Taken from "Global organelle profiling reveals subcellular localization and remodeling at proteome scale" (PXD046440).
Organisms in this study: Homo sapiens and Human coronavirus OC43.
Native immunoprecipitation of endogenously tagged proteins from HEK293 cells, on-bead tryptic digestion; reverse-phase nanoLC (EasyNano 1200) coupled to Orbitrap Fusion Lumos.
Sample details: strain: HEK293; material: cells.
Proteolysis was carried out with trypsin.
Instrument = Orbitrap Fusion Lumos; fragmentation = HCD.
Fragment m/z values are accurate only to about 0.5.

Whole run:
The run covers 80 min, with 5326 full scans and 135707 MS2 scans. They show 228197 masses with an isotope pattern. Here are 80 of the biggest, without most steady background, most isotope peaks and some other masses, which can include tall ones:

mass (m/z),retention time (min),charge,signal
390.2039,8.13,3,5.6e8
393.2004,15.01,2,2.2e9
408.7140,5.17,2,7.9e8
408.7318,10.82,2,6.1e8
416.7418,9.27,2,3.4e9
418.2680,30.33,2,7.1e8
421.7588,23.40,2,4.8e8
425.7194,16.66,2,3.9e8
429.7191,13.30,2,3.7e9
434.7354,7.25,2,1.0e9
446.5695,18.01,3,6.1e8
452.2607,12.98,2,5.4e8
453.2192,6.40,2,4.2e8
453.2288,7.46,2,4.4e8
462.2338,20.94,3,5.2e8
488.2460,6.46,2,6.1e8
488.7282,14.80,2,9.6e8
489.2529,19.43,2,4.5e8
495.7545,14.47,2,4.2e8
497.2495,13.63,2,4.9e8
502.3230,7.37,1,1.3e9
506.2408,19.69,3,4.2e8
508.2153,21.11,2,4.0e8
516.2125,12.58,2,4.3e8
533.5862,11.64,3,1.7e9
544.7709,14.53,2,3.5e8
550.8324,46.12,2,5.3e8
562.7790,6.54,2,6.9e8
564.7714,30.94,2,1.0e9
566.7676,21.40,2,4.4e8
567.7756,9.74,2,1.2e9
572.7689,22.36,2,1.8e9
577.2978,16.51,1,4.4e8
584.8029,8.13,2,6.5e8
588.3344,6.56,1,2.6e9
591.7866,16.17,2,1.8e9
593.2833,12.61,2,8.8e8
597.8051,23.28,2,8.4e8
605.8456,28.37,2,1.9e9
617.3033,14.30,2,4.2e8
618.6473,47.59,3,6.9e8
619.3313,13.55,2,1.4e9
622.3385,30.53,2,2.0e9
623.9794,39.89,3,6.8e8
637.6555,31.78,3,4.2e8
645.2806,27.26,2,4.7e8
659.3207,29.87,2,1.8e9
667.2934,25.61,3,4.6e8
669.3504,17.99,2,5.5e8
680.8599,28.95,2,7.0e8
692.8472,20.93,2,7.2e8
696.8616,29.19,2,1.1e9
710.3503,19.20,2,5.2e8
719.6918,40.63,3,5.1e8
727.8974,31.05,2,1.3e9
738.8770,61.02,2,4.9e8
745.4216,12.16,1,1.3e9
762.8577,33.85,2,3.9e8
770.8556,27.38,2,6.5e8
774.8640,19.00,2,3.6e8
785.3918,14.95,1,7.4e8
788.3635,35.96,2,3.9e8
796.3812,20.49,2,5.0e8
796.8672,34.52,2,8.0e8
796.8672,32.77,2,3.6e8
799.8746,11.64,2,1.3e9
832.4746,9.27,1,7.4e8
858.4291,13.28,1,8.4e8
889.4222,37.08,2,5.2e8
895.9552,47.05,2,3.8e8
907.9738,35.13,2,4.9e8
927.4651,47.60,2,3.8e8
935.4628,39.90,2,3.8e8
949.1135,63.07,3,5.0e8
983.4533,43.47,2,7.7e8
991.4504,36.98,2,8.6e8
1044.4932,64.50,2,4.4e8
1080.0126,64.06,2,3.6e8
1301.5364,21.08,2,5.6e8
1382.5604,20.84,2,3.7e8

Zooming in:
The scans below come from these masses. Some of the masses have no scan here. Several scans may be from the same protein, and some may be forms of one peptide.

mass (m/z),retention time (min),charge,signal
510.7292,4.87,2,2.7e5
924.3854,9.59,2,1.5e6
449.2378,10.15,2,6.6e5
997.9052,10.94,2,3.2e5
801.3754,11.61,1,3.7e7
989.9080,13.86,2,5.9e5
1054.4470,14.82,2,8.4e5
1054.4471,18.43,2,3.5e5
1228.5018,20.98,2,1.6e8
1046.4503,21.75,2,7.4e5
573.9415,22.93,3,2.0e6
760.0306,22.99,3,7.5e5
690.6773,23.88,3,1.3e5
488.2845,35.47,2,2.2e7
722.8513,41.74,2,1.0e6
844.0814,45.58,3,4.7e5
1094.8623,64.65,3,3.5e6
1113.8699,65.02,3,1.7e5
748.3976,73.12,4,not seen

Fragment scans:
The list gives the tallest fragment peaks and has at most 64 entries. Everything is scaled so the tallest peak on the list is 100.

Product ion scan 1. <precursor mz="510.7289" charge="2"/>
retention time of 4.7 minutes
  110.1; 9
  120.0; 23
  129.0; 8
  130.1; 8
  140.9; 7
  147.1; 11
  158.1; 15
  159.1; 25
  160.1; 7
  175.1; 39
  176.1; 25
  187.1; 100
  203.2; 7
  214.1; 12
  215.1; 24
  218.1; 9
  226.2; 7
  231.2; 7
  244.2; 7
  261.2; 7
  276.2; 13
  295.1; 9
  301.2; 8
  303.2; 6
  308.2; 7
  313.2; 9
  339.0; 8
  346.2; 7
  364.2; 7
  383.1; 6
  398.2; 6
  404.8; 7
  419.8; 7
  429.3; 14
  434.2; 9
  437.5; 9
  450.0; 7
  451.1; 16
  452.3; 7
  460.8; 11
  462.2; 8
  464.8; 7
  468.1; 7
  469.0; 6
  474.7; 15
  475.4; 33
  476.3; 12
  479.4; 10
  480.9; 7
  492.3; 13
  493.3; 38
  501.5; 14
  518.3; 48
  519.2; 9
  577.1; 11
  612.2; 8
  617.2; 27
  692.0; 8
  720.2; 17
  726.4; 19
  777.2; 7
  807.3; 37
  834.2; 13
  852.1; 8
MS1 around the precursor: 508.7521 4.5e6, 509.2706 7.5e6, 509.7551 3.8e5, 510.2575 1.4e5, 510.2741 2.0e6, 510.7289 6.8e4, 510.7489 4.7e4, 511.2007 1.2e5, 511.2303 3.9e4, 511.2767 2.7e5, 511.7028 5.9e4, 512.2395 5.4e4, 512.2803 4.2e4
Peak identities:
* 175.1 = y1
* 303.2 = y2
* 518.3 = y4
* 617.2 = y5
* 834.2 = y7
* 187.1 = b2
* 244.2 = b3
* 158.1 = y1-NH3
* 226.2 = b3-H2O
* 159.1 = a2
* 501.5 = p-H2O++
* 519.2 = y4 isotope
Rank 1: DAGC[+57.0215]VSQQR
Probability correct: 99%
Other candidates: none in contention
Protein: 5-taurinomethyluridine-[tRNA] synthase subunit MTO1, mitochondrial (MTO1, Q9Y2Z2)

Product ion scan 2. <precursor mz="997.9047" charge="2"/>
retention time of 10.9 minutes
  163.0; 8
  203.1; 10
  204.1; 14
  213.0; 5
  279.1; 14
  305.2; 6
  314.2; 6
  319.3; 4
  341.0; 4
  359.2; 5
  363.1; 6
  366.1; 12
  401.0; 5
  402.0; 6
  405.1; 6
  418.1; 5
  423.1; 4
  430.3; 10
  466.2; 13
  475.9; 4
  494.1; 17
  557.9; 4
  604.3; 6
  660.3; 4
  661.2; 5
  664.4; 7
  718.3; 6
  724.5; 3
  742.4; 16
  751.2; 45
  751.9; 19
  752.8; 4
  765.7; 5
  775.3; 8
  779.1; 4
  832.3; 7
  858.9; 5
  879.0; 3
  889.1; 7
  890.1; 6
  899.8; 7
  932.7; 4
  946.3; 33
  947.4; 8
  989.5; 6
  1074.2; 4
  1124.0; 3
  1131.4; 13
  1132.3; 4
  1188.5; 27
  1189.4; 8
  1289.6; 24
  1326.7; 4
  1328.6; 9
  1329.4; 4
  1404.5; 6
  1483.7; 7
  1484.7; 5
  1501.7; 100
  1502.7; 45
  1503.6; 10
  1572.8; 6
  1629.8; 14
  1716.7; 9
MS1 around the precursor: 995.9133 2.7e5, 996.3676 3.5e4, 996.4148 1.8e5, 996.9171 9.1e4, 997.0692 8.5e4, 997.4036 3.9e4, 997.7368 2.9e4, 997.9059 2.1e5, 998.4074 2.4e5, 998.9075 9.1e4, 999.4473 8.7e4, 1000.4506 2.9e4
Peak identities:
* 319.3 = y3
* 604.3 = y8
* 661.2 = y9
* 718.3 = y10
* 775.3 = y11
* 832.3 = y12
* 946.3 = y14
* 1131.4 = y16
* 1188.5 = y17
* 1289.6 = y18
* 1404.5 = y19
* 1501.7 = y20
* 751.2 = y20++
* 1629.8 = y22
* 1716.7 = y23
* 858.9 = y23++
* 279.1 = b2
* 366.1 = b3
* 423.1 = b4
* 494.1 = b5
* 359.2 = y4-NH3
* 1483.7 = y20-H2O
* 742.4 = y20-H2O++
* 405.1 = b4-H2O
* 466.2 = a5
* 947.4 = y14 isotope
* 1132.3 = y16 isotope
* 1189.4 = y17 isotope
* 1502.7 = y20 isotope
Rank 1: MM[+15.9949]SGAPDTGGQGGGGGGGGGGGSGR
Probability correct: 60%
Other candidates: M[+15.9949]MSGAPDTGGQGGGGGGGGGGGSGR (35%)
Same sequence; the site is what is uncertain.
Protein: ER membrane protein complex subunit 10 (EMC10, Q5UCC4)

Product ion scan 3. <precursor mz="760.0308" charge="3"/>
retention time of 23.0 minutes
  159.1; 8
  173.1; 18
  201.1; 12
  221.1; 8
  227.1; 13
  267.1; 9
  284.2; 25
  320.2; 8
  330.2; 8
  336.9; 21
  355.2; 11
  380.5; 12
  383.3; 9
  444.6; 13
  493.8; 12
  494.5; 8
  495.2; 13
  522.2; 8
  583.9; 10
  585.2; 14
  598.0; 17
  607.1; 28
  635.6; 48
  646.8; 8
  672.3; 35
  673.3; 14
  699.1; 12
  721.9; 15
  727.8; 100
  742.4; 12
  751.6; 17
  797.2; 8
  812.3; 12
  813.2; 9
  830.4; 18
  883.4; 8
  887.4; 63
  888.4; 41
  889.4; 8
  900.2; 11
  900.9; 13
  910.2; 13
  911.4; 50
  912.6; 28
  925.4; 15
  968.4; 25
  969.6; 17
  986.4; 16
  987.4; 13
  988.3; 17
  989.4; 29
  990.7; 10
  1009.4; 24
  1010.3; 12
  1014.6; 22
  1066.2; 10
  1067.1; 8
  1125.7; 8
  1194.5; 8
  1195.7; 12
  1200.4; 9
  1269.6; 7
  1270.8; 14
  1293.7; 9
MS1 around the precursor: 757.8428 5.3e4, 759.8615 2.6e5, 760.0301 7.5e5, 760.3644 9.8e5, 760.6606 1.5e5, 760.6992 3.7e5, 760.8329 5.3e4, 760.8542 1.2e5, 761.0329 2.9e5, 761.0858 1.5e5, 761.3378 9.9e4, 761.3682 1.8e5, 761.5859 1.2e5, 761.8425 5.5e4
Peak identities:
* 672.3 = y6
* 336.9 = y6++
* 830.4 = y8
* 887.4 = y9
* 986.4 = y10
* 493.8 = y10++
* 607.1 = y12++
* 1269.6 = y13
* 635.6 = y13++
* 494.5 = y15+++
* 159.1 = b2
* 797.2 = b7
* 910.2 = b8
* 1009.4 = b9
* 646.8 = b12++
* 988.3 = b20++
* 812.3 = b8-H3PO4
* 1194.5 = b12-H3PO4
* 598.0 = b12-H3PO4++ or y12-H2O++
* 911.4 = b9-H3PO4 or b19-H3PO4++
* 968.4 = b10-H3PO4 or y10-H2O
* 727.8 = p-H3PO4+++
* 673.3 = y6 isotope
* 888.4 = y9 isotope
* 987.4 = y10 isotope
* 1010.3 = b9 isotope
Rank 1: SAAS[+79.9663]REDLVGPEVGASPQSGRK
Probability correct: 55%
Other candidates: S[+79.9663]AASREDLVGPEVGASPQSGRK (40%)
Same sequence; the site is what is uncertain.
Protein: Ras-specific guanine nucleotide-releasing factor RalGPS2 (RALGPS2, Q86X27)

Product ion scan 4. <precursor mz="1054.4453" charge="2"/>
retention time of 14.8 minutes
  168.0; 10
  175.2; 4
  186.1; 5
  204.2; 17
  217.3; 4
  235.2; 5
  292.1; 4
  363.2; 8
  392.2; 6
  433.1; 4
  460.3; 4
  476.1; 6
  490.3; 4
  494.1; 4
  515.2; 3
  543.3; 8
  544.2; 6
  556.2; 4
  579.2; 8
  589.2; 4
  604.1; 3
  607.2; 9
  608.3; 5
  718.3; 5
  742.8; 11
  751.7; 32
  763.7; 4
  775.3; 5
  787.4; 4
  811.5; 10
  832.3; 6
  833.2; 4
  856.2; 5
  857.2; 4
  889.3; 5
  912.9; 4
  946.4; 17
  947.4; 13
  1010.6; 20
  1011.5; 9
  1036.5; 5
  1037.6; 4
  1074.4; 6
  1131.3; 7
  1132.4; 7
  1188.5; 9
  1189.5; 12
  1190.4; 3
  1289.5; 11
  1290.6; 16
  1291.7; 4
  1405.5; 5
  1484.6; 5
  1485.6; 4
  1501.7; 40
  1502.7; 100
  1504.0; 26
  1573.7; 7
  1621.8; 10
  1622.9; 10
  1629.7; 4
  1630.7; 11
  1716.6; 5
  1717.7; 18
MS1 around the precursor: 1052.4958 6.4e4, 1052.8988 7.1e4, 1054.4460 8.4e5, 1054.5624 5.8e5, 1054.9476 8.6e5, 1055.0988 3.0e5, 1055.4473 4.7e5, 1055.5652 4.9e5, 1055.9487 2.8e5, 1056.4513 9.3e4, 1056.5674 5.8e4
Peak identities:
* 175.2 = y1
* 433.1 = y5
* 490.3 = y6
* 604.1 = y8
* 718.3 = y10
* 775.3 = y11
* 832.3 = y12
* 889.3 = y13
* 946.4 = y14
* 1074.4 = y15
* 1188.5 = y17
* 1289.5 = y18
* 1501.7 = y20
* 751.7 = y20++
* 1629.7 = y22
* 1716.6 = y23
* 392.2 = b3
* 607.2 = b6
* 1484.6 = y20-NH3
* 589.2 = b6-H2O
* 217.3 = a2
* 579.2 = a6
* 742.8 = y20-H2O++ or y20-NH3++
* 608.3 = b6 isotope
* 833.2 = y12 isotope
* 1485.6 = y20-NH3 isotope
Rank 1: LMM[+15.9949]SGAPDTGGQGGGGGGGGGGGSGR
Probability correct: 70%
Other candidates: LM[+15.9949]MSGAPDTGGQGGGGGGGGGGGSGR (30%)
Same sequence; the site is what is uncertain.
Protein: ER membrane protein complex subunit 10 (EMC10, Q5UCC4)

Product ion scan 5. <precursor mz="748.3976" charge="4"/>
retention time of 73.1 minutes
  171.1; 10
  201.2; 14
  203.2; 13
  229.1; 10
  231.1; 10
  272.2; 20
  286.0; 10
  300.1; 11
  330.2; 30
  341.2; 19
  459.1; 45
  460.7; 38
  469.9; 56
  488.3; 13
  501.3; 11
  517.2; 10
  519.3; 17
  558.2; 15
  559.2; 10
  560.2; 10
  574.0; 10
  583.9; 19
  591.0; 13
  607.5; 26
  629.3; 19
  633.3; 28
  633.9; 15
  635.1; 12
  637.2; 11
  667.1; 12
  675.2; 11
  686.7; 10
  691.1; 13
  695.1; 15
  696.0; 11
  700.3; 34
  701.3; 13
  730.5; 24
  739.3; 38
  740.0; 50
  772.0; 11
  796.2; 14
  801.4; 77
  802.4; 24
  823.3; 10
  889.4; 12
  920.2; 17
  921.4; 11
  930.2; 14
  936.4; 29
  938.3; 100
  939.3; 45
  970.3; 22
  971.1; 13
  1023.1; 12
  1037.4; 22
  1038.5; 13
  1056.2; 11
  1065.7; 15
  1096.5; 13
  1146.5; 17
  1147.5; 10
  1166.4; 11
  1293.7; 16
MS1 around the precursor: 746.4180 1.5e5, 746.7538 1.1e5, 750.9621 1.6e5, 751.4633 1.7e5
Peak identities:
* 203.2 = y2
* 300.1 = y3
* 488.3 = y5
* 1293.7 = y12
* 739.3 = y14++
* 1065.7 = y20++
* 730.5 = y14-H2O++ or b20+++
Rank 1: LLFEVTSANVVKDPPSKYVTNLSSTPSP
Probability correct: 90%
Other candidates: none in contention
Protein: Isoform 3 of Sorting nexin-21 (SNX21, Q969T3-3)

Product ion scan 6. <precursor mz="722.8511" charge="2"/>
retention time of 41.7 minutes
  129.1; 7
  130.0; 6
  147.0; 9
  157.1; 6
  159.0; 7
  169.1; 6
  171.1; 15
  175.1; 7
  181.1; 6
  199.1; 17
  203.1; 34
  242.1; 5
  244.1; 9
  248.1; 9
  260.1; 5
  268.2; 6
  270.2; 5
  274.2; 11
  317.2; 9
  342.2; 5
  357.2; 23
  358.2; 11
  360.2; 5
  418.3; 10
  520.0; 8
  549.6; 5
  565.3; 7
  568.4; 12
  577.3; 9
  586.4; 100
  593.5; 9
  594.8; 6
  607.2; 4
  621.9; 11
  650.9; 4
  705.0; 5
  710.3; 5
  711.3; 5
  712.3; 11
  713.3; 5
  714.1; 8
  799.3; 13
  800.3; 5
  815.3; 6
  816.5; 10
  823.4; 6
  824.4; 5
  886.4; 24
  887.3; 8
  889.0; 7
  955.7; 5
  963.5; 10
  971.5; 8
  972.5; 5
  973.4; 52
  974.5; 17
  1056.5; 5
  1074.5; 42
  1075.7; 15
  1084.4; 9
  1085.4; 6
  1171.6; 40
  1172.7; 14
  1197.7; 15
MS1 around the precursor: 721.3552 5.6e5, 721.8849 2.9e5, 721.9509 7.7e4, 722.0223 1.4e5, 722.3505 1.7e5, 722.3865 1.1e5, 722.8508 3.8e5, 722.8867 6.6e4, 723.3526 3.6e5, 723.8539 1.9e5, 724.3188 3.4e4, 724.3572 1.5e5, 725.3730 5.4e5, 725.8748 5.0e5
Peak identities:
* 147.0 = y1
* 260.1 = y2
* 317.2 = y3
* 418.3 = y4
* 565.3 = y5
* 712.3 = y6
* 799.3 = y7
* 886.4 = y8
* 973.4 = y9
* 1074.5 = y10
* 1171.6 = y11
* 586.4 = y11++
* 621.9 = y12++
* 203.1 = b2
* 274.2 = b3
* 129.1 = y1-H2O
* 242.1 = y2-H2O
* 1056.5 = y10-H2O
* 577.3 = y11-H2O++
* 175.1 = a2
* 713.3 = y6 isotope
* 800.3 = y7 isotope
* 887.3 = y8 isotope
* 974.5 = y9 isotope
* 1075.7 = y10 isotope
* 1172.7 = y11 isotope
Rank 1: SDAPTSSSFFTGLK
Probability correct: 99%
Other candidates: none in contention
Protein: SH3 domain-binding protein 4 (SH3BP4, Q9P0V3)

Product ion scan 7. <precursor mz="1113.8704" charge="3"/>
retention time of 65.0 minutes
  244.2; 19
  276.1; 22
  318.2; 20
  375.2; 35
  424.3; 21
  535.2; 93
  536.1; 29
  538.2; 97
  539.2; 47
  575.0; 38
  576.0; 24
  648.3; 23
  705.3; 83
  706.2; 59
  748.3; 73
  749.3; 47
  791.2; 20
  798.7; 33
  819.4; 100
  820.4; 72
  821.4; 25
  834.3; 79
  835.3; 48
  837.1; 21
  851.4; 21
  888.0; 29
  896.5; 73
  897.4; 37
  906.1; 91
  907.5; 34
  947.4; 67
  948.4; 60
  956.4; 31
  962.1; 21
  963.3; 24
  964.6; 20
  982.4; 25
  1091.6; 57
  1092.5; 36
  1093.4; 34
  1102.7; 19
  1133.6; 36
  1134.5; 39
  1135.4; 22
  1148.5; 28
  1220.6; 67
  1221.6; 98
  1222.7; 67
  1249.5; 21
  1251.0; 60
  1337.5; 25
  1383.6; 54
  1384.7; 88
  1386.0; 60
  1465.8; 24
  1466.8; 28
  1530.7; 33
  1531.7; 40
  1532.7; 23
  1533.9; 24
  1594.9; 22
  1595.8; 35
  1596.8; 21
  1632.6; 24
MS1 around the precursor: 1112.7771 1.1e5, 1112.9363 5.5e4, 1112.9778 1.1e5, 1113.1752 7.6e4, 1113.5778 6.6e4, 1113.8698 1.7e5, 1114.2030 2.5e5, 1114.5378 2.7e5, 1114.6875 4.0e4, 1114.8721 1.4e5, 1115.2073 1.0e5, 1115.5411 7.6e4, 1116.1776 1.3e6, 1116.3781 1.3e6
Peak identities:
* 276.1 = y2
* 375.2 = y3
* 535.2 = y4
* 648.3 = y5
* 705.3 = y6
* 834.3 = y7
* 947.4 = y8
* 1133.6 = y9
* 1220.6 = y10
* 1383.6 = y11
* 1530.7 = y12
* 424.3 = b3
* 538.2 = b4
* 318.2 = b5++
* 748.3 = b6
* 819.4 = b7
* 963.3 = b9
* 1091.6 = b10
* 1148.5 = b11
* 575.0 = b11++
* 1249.5 = b12
* 1465.8 = b14
* 896.5 = b17-H2O++
* 1337.5 = b24-H2O++
* 536.1 = y4 isotope
* 539.2 = b4 isotope
* 835.3 = y7 isotope
* 1092.5 = b10 isotope
Rank 1: [+57.0215]-RPLNPLASGQGTSEENTFYSWLEGLC[+57.0215]VEK
Probability correct: 60%
Other candidates: none in contention
Protein: ERO1-like protein alpha (ERO1A, Q96HE7), if the peptide is right

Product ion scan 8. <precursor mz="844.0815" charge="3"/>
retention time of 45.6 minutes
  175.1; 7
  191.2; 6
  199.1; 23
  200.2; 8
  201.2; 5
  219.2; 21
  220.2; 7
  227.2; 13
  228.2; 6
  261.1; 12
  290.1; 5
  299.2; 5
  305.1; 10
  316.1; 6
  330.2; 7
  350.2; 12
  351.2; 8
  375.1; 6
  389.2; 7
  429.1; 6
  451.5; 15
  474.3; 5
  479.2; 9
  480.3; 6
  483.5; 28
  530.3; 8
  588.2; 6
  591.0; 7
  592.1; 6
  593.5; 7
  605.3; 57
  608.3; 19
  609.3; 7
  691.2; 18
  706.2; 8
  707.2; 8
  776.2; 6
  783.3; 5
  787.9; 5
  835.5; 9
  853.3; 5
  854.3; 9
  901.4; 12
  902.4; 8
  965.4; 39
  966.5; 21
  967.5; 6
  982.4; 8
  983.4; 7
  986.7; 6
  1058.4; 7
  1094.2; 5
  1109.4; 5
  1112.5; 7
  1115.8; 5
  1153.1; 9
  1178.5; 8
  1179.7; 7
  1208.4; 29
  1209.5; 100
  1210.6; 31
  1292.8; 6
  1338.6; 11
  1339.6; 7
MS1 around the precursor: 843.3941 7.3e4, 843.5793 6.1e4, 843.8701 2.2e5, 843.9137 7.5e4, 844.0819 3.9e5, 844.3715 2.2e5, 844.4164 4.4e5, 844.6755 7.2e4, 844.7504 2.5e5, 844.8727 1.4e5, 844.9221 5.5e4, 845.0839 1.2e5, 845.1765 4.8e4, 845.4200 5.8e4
Peak identities:
* 608.3 = y5
* 305.1 = y5++
* 965.4 = y8
* 483.5 = y8++
* 1209.5 = y20++
* 227.2 = b2
* 429.1 = b4
* 783.3 = b13++
* 1338.6 = y11-H2O
* 199.1 = a2
* 609.3 = y5 isotope
* 966.5 = y8 isotope
* 1339.6 = y11-H2O isotope
Rank 1: IISDLQQSC[+57.0215]EYDIPM[+15.9949]LPHVQK
Probability correct: 90%
Other candidates: none in contention
Protein: Ras-specific guanine nucleotide-releasing factor RalGPS2 (RALGPS2, Q86X27)

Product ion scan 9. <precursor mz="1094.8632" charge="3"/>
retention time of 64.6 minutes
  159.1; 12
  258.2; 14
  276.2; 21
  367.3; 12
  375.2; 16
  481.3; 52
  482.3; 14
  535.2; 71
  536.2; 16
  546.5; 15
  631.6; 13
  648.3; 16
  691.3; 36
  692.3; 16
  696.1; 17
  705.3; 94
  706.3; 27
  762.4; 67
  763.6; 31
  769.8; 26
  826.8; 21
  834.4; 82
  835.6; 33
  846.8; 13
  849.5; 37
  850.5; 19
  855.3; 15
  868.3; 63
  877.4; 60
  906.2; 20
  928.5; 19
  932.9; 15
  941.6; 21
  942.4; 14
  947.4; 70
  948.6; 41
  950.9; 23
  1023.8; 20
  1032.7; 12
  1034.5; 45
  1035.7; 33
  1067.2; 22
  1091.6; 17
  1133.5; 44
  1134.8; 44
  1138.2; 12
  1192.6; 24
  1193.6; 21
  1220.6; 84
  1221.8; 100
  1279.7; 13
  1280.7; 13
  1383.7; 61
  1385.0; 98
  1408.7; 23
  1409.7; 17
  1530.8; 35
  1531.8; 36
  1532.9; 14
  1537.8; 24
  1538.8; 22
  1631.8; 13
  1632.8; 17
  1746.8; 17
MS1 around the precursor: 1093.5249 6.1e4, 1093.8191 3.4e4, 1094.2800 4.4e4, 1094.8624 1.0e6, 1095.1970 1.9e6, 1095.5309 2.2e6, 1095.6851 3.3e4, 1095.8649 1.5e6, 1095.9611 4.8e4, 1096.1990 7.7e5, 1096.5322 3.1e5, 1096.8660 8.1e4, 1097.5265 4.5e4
Peak identities:
* 276.2 = y2
* 375.2 = y3
* 535.2 = y4
* 648.3 = y5
* 705.3 = y6
* 834.4 = y7
* 947.4 = y8
* 1133.5 = y9
* 1220.6 = y10
* 1383.7 = y11
* 1530.8 = y12
* 1631.8 = y13
* 367.3 = b3
* 481.3 = b4
* 691.3 = b6
* 762.4 = b7
* 849.5 = b8
* 1034.5 = b10
* 1091.6 = b11
* 546.5 = b11++
* 1192.6 = b12
* 1279.7 = b13
* 1408.7 = b14
* 1537.8 = b15
* 769.8 = b15++
* 826.8 = b16++
* 877.4 = b17++
* 950.9 = b18++
* 941.6 = b18-H2O++
* 159.1 = imm. W
* 482.3 = b4 isotope
* 536.2 = y4 isotope
* 692.3 = b6 isotope
* 706.3 = y6 isotope
* 763.6 = b7 isotope
* 850.5 = b8 isotope
* 1193.6 = b12 isotope
* 1280.7 = b13 isotope
* 1409.7 = b14 isotope
* 1531.8 = y12 isotope
* 1538.8 = b15 isotope
Rank 1: RPLNPLASGQGTSEENTFYSWLEGLC[+57.0215]VEK
Probability correct: 99%
Other candidates: none in contention
Protein: ERO1-like protein alpha (ERO1A, Q96HE7)

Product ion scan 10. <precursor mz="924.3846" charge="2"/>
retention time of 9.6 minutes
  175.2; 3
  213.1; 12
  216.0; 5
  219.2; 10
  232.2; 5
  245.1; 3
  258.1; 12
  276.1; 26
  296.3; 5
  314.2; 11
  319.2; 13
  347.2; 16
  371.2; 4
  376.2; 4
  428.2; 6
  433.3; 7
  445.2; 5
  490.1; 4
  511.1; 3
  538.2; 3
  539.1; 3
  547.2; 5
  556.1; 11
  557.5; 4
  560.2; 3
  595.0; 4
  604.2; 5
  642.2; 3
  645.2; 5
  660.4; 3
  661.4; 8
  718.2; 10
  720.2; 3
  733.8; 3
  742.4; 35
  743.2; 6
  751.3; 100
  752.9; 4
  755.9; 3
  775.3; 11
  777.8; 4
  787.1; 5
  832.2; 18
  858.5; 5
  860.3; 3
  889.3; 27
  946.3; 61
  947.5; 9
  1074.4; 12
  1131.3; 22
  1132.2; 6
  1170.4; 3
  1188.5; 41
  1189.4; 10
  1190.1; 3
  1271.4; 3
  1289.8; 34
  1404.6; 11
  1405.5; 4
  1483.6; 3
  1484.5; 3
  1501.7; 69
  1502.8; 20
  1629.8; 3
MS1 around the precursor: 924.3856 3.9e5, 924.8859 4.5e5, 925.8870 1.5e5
Peak identities:
* 175.2 = y1
* 232.2 = y2
* 319.2 = y3
* 376.2 = y4
* 433.3 = y5
* 490.1 = y6
* 547.2 = y7
* 604.2 = y8
* 661.4 = y9
* 718.2 = y10
* 775.3 = y11
* 832.2 = y12
* 889.3 = y13
* 445.2 = y13++
* 946.3 = y14
* 1074.4 = y15
* 1131.3 = y16
* 1188.5 = y17
* 595.0 = y17++
* 1289.8 = y18
* 645.2 = y18++
* 1404.6 = y19
* 1501.7 = y20
* 751.3 = y20++
* 787.1 = y21++
* 1629.8 = y22
* 219.2 = b2
* 276.1 = b3
* 347.2 = b4
* 660.4 = b7
* 1271.4 = y18-H2O
* 1483.6 = y20-H2O
* 742.4 = y20-H2O++
* 258.1 = b3-H2O
* 642.2 = b7-H2O
* 947.5 = y14 isotope
* 1132.2 = y16 isotope
* 1189.4 = y17 isotope
* 1405.5 = y19 isotope
* 1502.8 = y20 isotope
Rank 1: MSGAPDTGGQGGGGGGGGGGGSGR
Probability correct: 99%
Other candidates: none in contention
Protein: ER membrane protein complex subunit 10 (EMC10, Q5UCC4)

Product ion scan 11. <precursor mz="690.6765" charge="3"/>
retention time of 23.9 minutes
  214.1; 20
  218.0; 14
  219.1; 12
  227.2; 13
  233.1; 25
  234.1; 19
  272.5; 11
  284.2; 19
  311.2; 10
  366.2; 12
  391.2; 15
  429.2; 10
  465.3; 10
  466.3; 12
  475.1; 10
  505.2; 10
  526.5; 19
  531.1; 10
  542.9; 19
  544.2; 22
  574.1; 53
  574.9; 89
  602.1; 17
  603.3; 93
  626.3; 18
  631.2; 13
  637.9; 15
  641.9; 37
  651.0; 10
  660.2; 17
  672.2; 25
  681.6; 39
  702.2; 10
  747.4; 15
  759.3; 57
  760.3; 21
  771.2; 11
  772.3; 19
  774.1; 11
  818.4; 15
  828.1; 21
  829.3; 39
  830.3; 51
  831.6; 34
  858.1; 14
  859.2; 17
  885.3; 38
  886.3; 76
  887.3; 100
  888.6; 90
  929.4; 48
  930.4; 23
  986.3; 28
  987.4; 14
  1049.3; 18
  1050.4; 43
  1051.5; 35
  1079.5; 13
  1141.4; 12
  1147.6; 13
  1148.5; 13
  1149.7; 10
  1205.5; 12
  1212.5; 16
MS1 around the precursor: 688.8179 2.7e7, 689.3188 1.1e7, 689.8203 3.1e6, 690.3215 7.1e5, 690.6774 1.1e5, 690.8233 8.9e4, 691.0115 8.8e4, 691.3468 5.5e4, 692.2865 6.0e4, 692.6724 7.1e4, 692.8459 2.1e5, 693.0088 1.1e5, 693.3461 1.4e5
Peak identities:
* 544.2 = y5
* 631.2 = y6
* 702.2 = y7
* 759.3 = y8
* 542.9 = y11++
* 1141.4 = y12
* 602.1 = b6
* 830.3 = b8
* 929.4 = b9
* 465.3 = b9++
* 986.3 = b10
* 1212.5 = b12
* 760.3 = y8 isotope
* 930.4 = b9 isotope
Rank 1: SAASREDLVGPEVGASPQSGR
Probability correct: 99%
Other candidates: none in contention
Protein: Ras-specific guanine nucleotide-releasing factor RalGPS2 (RALGPS2, Q86X27)

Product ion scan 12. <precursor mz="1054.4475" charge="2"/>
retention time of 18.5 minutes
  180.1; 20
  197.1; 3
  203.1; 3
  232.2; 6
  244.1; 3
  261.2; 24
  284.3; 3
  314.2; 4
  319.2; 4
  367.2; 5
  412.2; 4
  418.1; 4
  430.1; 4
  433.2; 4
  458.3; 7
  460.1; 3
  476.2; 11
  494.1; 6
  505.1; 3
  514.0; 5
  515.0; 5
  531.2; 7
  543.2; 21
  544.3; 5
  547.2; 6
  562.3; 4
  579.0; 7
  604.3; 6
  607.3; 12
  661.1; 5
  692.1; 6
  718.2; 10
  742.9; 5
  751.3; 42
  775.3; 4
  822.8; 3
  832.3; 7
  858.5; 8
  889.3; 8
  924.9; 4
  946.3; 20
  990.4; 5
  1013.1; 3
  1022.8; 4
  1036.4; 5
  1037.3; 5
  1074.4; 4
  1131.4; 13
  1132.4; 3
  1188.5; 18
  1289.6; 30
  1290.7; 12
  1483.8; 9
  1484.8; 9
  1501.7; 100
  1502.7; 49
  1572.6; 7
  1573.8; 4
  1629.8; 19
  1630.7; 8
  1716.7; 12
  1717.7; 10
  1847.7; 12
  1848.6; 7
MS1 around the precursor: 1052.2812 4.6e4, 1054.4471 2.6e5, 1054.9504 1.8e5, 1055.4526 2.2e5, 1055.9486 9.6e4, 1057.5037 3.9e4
Relative to scan 10, the neutral mass is about 260.13 Da heavier. Shared peaks include that scan's y14, y15, y16, y17, y18, y20, y20++ and y22. Shifted by that mass: that scan's b4 to 607.3 (b6 here).
Peak identities:
* 232.2 = y2
* 319.2 = y3
* 433.2 = y5
* 547.2 = y7
* 604.3 = y8
* 661.1 = y9
* 718.2 = y10
* 775.3 = y11
* 832.3 = y12
* 889.3 = y13
* 946.3 = y14
* 1074.4 = y15
* 1131.4 = y16
* 1188.5 = y17
* 1289.6 = y18
* 1501.7 = y20
* 751.3 = y20++
* 1572.6 = y21
* 1629.8 = y22
* 1716.7 = y23
* 1847.7 = y24
* 261.2 = b2
* 607.3 = b6
* 1483.8 = y20-H2O
* 244.1 = b2-NH3
* 1132.4 = y16 isotope
* 1290.7 = y18 isotope
* 1502.7 = y20 isotope
* 1630.7 = y22 isotope
* 1717.7 = y23 isotope
* 1848.6 = y24 isotope
Rank 1: LM[+15.9949]MSGAPDTGGQGGGGGGGGGGGSGR
Probability correct: 99%
Other candidates: none in contention
Protein: ER membrane protein complex subunit 10 (EMC10, Q5UCC4)

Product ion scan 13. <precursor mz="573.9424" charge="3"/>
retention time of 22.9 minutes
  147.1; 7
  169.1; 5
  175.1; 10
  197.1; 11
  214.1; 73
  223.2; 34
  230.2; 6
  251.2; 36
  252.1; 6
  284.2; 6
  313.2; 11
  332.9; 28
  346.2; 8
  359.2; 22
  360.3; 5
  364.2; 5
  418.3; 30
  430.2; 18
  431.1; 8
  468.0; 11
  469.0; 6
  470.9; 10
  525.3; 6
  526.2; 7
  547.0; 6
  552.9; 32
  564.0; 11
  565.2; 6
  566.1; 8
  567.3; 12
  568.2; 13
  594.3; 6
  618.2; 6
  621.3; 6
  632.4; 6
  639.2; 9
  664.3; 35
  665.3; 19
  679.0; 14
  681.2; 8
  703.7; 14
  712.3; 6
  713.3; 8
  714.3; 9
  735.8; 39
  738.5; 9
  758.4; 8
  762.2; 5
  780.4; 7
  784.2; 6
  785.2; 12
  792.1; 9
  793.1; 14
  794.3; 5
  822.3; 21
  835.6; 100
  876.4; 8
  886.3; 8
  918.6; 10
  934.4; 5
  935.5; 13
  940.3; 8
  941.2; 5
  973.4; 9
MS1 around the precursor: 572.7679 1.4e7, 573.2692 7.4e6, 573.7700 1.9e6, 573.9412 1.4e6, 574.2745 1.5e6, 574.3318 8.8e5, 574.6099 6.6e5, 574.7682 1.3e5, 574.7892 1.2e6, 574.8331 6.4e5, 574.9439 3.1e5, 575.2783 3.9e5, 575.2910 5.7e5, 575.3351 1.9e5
Peak identities:
* 175.1 = y1
* 359.2 = y3
* 430.2 = y4
* 567.3 = y5
* 284.2 = y5++
* 664.3 = y6
* 332.9 = y6++
* 940.3 = y8
* 470.9 = y8++
* 564.0 = y10++
* 621.3 = y11++
* 679.0 = y12++
* 735.8 = y13++
* 792.1 = y14++
* 251.2 = b2
* 364.2 = b3
* 594.3 = b5
* 780.4 = b7
* 346.2 = b3-H2O
* 223.2 = a2
* 360.3 = y3 isotope
* 665.3 = y6 isotope
* 941.2 = y8 isotope
Rank 1: HLLDDSVM[+15.9949]EPHAPSR
Probability correct: 99%
Other candidates: none in contention
Protein: Ras-specific guanine nucleotide-releasing factor RalGPS2 (RALGPS2, Q86X27)

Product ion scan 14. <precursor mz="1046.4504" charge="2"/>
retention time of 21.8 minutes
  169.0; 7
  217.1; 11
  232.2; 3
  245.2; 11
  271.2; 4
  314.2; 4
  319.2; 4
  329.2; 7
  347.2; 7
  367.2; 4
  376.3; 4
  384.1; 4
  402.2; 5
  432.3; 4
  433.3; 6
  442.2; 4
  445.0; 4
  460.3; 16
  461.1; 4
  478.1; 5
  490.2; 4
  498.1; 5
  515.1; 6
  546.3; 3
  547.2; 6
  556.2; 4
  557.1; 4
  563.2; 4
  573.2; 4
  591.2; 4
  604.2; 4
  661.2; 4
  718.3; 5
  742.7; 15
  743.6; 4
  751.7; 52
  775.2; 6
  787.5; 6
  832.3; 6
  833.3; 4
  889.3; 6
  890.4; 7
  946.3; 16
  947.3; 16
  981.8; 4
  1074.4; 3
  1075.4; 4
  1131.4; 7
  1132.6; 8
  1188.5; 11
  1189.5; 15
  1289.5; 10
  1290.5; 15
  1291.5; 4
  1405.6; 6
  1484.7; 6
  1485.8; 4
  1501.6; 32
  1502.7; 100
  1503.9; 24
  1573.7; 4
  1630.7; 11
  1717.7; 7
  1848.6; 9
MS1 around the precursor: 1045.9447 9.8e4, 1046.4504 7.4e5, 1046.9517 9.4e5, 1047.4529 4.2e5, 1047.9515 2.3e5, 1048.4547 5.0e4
Against scan 12, this peptide measures about 15.99 Da lighter. Recurring here: that scan's y13, y14, y15, y16, y17, y18, y20 and y20++. Shifted by that mass: scan 12's b2 to 245.2, b6 to 591.2.
Peak identities:
* 232.2 = y2
* 319.2 = y3
* 433.3 = y5
* 490.2 = y6
* 547.2 = y7
* 604.2 = y8
* 661.2 = y9
* 718.3 = y10
* 832.3 = y12
* 889.3 = y13
* 946.3 = y14
* 1074.4 = y15
* 1131.4 = y16
* 1188.5 = y17
* 1289.5 = y18
* 1501.6 = y20
* 751.7 = y20++
* 245.2 = b2
* 591.2 = b6
* 1484.7 = y20-NH3
* 573.2 = b6-H2O
* 217.1 = a2
* 563.2 = a6
* 742.7 = y20-H2O++ or y20-NH3++
* 833.3 = y12 isotope
* 1485.8 = y20-NH3 isotope
Rank 1: LMMSGAPDTGGQGGGGGGGGGGGSGR
Probability correct: 99%
Other candidates: none in contention
Protein: ER membrane protein complex subunit 10 (EMC10, Q5UCC4)

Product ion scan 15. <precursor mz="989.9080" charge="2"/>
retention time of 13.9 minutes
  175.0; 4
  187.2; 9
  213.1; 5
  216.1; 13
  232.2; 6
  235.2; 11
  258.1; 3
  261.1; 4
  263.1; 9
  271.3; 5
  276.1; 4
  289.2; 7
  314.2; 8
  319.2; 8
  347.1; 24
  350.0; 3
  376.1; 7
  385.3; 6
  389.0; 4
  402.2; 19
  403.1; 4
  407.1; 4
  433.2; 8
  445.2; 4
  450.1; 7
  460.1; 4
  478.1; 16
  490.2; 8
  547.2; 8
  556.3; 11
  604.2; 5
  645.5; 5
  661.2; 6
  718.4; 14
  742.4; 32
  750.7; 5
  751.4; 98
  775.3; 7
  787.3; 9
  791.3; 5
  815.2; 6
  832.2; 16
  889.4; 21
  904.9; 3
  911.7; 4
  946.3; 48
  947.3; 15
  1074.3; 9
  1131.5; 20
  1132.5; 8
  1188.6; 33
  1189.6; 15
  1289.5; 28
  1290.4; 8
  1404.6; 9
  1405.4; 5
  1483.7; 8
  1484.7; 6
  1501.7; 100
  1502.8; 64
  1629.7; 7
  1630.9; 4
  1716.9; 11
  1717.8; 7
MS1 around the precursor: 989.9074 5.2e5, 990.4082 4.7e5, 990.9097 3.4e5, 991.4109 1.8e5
Relative to scan 14, this peptide measures about 113.08 Da lighter. Shared peaks include scan 14's y13, y14, y15, y16, y17, y18, y20 and y20++. Moved by the same mass: that scan's b6 to 478.1 (b5 here).
Peak identities:
* 175.0 = y1
* 232.2 = y2
* 319.2 = y3
* 376.1 = y4
* 433.2 = y5
* 490.2 = y6
* 604.2 = y8
* 661.2 = y9
* 718.4 = y10
* 775.3 = y11
* 832.2 = y12
* 889.4 = y13
* 445.2 = y13++
* 946.3 = y14
* 1074.3 = y15
* 1131.5 = y16
* 1188.6 = y17
* 1289.5 = y18
* 645.5 = y18++
* 1404.6 = y19
* 1501.7 = y20
* 751.4 = y20++
* 787.3 = y21++
* 1629.7 = y22
* 1716.9 = y23
* 263.1 = b2
* 350.0 = b3
* 407.1 = b4
* 478.1 = b5
* 791.3 = b8
* 1483.7 = y20-H2O
* 742.4 = y20-H2O++
* 389.0 = b4-H2O
* 460.1 = b5-H2O
* 235.2 = a2
* 450.1 = a5
* 947.3 = y14 isotope
* 1132.5 = y16 isotope
* 1189.6 = y17 isotope
* 1290.4 = y18 isotope
* 1405.4 = y19 isotope
* 1502.8 = y20 isotope
* 1630.9 = y22 isotope
* 1717.8 = y23 isotope
Rank 1: MMSGAPDTGGQGGGGGGGGGGGSGR
Probability correct: 99%
Other candidates: none in contention
Protein: ER membrane protein complex subunit 10 (EMC10, Q5UCC4)

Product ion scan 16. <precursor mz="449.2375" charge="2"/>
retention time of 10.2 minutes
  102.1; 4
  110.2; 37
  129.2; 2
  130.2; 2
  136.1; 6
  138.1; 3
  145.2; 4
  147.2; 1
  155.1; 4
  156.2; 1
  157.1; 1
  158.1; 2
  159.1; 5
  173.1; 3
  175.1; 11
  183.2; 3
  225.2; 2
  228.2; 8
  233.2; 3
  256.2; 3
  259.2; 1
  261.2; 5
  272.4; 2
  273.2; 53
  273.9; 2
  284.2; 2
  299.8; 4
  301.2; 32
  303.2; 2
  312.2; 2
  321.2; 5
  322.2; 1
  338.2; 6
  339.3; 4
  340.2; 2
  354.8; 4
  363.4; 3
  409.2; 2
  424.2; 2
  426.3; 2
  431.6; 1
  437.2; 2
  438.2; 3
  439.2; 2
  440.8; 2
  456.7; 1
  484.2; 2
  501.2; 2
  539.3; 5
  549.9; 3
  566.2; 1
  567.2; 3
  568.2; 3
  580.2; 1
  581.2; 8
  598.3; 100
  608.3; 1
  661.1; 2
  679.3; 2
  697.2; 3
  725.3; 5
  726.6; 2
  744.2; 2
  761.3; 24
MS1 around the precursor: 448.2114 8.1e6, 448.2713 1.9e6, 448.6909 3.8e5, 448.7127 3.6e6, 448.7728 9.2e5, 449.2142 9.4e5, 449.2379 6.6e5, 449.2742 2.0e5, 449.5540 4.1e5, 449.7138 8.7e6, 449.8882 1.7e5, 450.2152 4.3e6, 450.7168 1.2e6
Peak identities:
* 175.1 = y1
* 426.3 = y3
* 539.3 = y4
* 725.3 = y5
* 173.1 = b2
* 155.1 = b2-H2O
* 568.2 = b5-H2O
* 145.2 = a2
* 110.2 = imm. H
* 159.1 = imm. W
Rank 1: TAWLNHR
Probability correct: 98%
Other candidates: none in contention
Protein: SH3 domain-binding protein 4 (SH3BP4, Q9P0V3)

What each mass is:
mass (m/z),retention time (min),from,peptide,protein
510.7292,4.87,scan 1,DAGC[+57.0215]VSQQR,MTO1
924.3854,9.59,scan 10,MSGAPDTGGQGGGGGGGGGGGSGR,EMC10
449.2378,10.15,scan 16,TAWLNHR,SH3BP4
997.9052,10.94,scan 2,MM[+15.9949]SGAPDTGGQGGGGGGGGGGGSGR (site uncertain),EMC10
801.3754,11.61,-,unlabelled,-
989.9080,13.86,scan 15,MMSGAPDTGGQGGGGGGGGGGGSGR,EMC10
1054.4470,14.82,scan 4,LMM[+15.9949]SGAPDTGGQGGGGGGGGGGGSGR (site uncertain),EMC10
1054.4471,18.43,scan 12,LM[+15.9949]MSGAPDTGGQGGGGGGGGGGGSGR,EMC10
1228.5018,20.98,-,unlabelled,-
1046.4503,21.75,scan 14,LMMSGAPDTGGQGGGGGGGGGGGSGR,EMC10
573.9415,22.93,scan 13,HLLDDSVM[+15.9949]EPHAPSR,RALGPS2
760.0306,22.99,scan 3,SAAS[+79.9663]REDLVGPEVGASPQSGRK (site uncertain),RALGPS2
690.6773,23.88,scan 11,SAASREDLVGPEVGASPQSGR,RALGPS2
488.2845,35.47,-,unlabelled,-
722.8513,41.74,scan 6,SDAPTSSSFFTGLK,SH3BP4
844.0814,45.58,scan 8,IISDLQQSC[+57.0215]EYDIPM[+15.9949]LPHVQK,RALGPS2
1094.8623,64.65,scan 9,RPLNPLASGQGTSEENTFYSWLEGLC[+57.0215]VEK,ERO1A
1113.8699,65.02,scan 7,[+57.0215]-RPLNPLASGQGTSEENTFYSWLEGLC[+57.0215]VEK (uncertain),"ERO1A, if the peptide is right"
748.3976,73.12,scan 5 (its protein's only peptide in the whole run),LLFEVTSANVVKDPPSKYVTNLSSTPSP,SNX21 (rests on one peptide)

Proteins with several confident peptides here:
- Scans 2, 4, 10, 12, 14 and 15: 3 peptides of ER membrane protein complex subunit 10 (EMC10, Q5UCC4). These scans cover residues 237-262 of its 262 residues.
- Scans 3, 8, 11 and 13: 4 peptides of Ras-specific guanine nucleotide-releasing factor RalGPS2 (RALGPS2, Q86X27). These scans cover residues 238-258, 293-314 and 369-383 of its 583 residues.
- Scans 6 and 16: 2 peptides of SH3 domain-binding protein 4 (SH3BP4, Q9P0V3). These scans cover residues 257-270 and 285-291 of its 963 residues.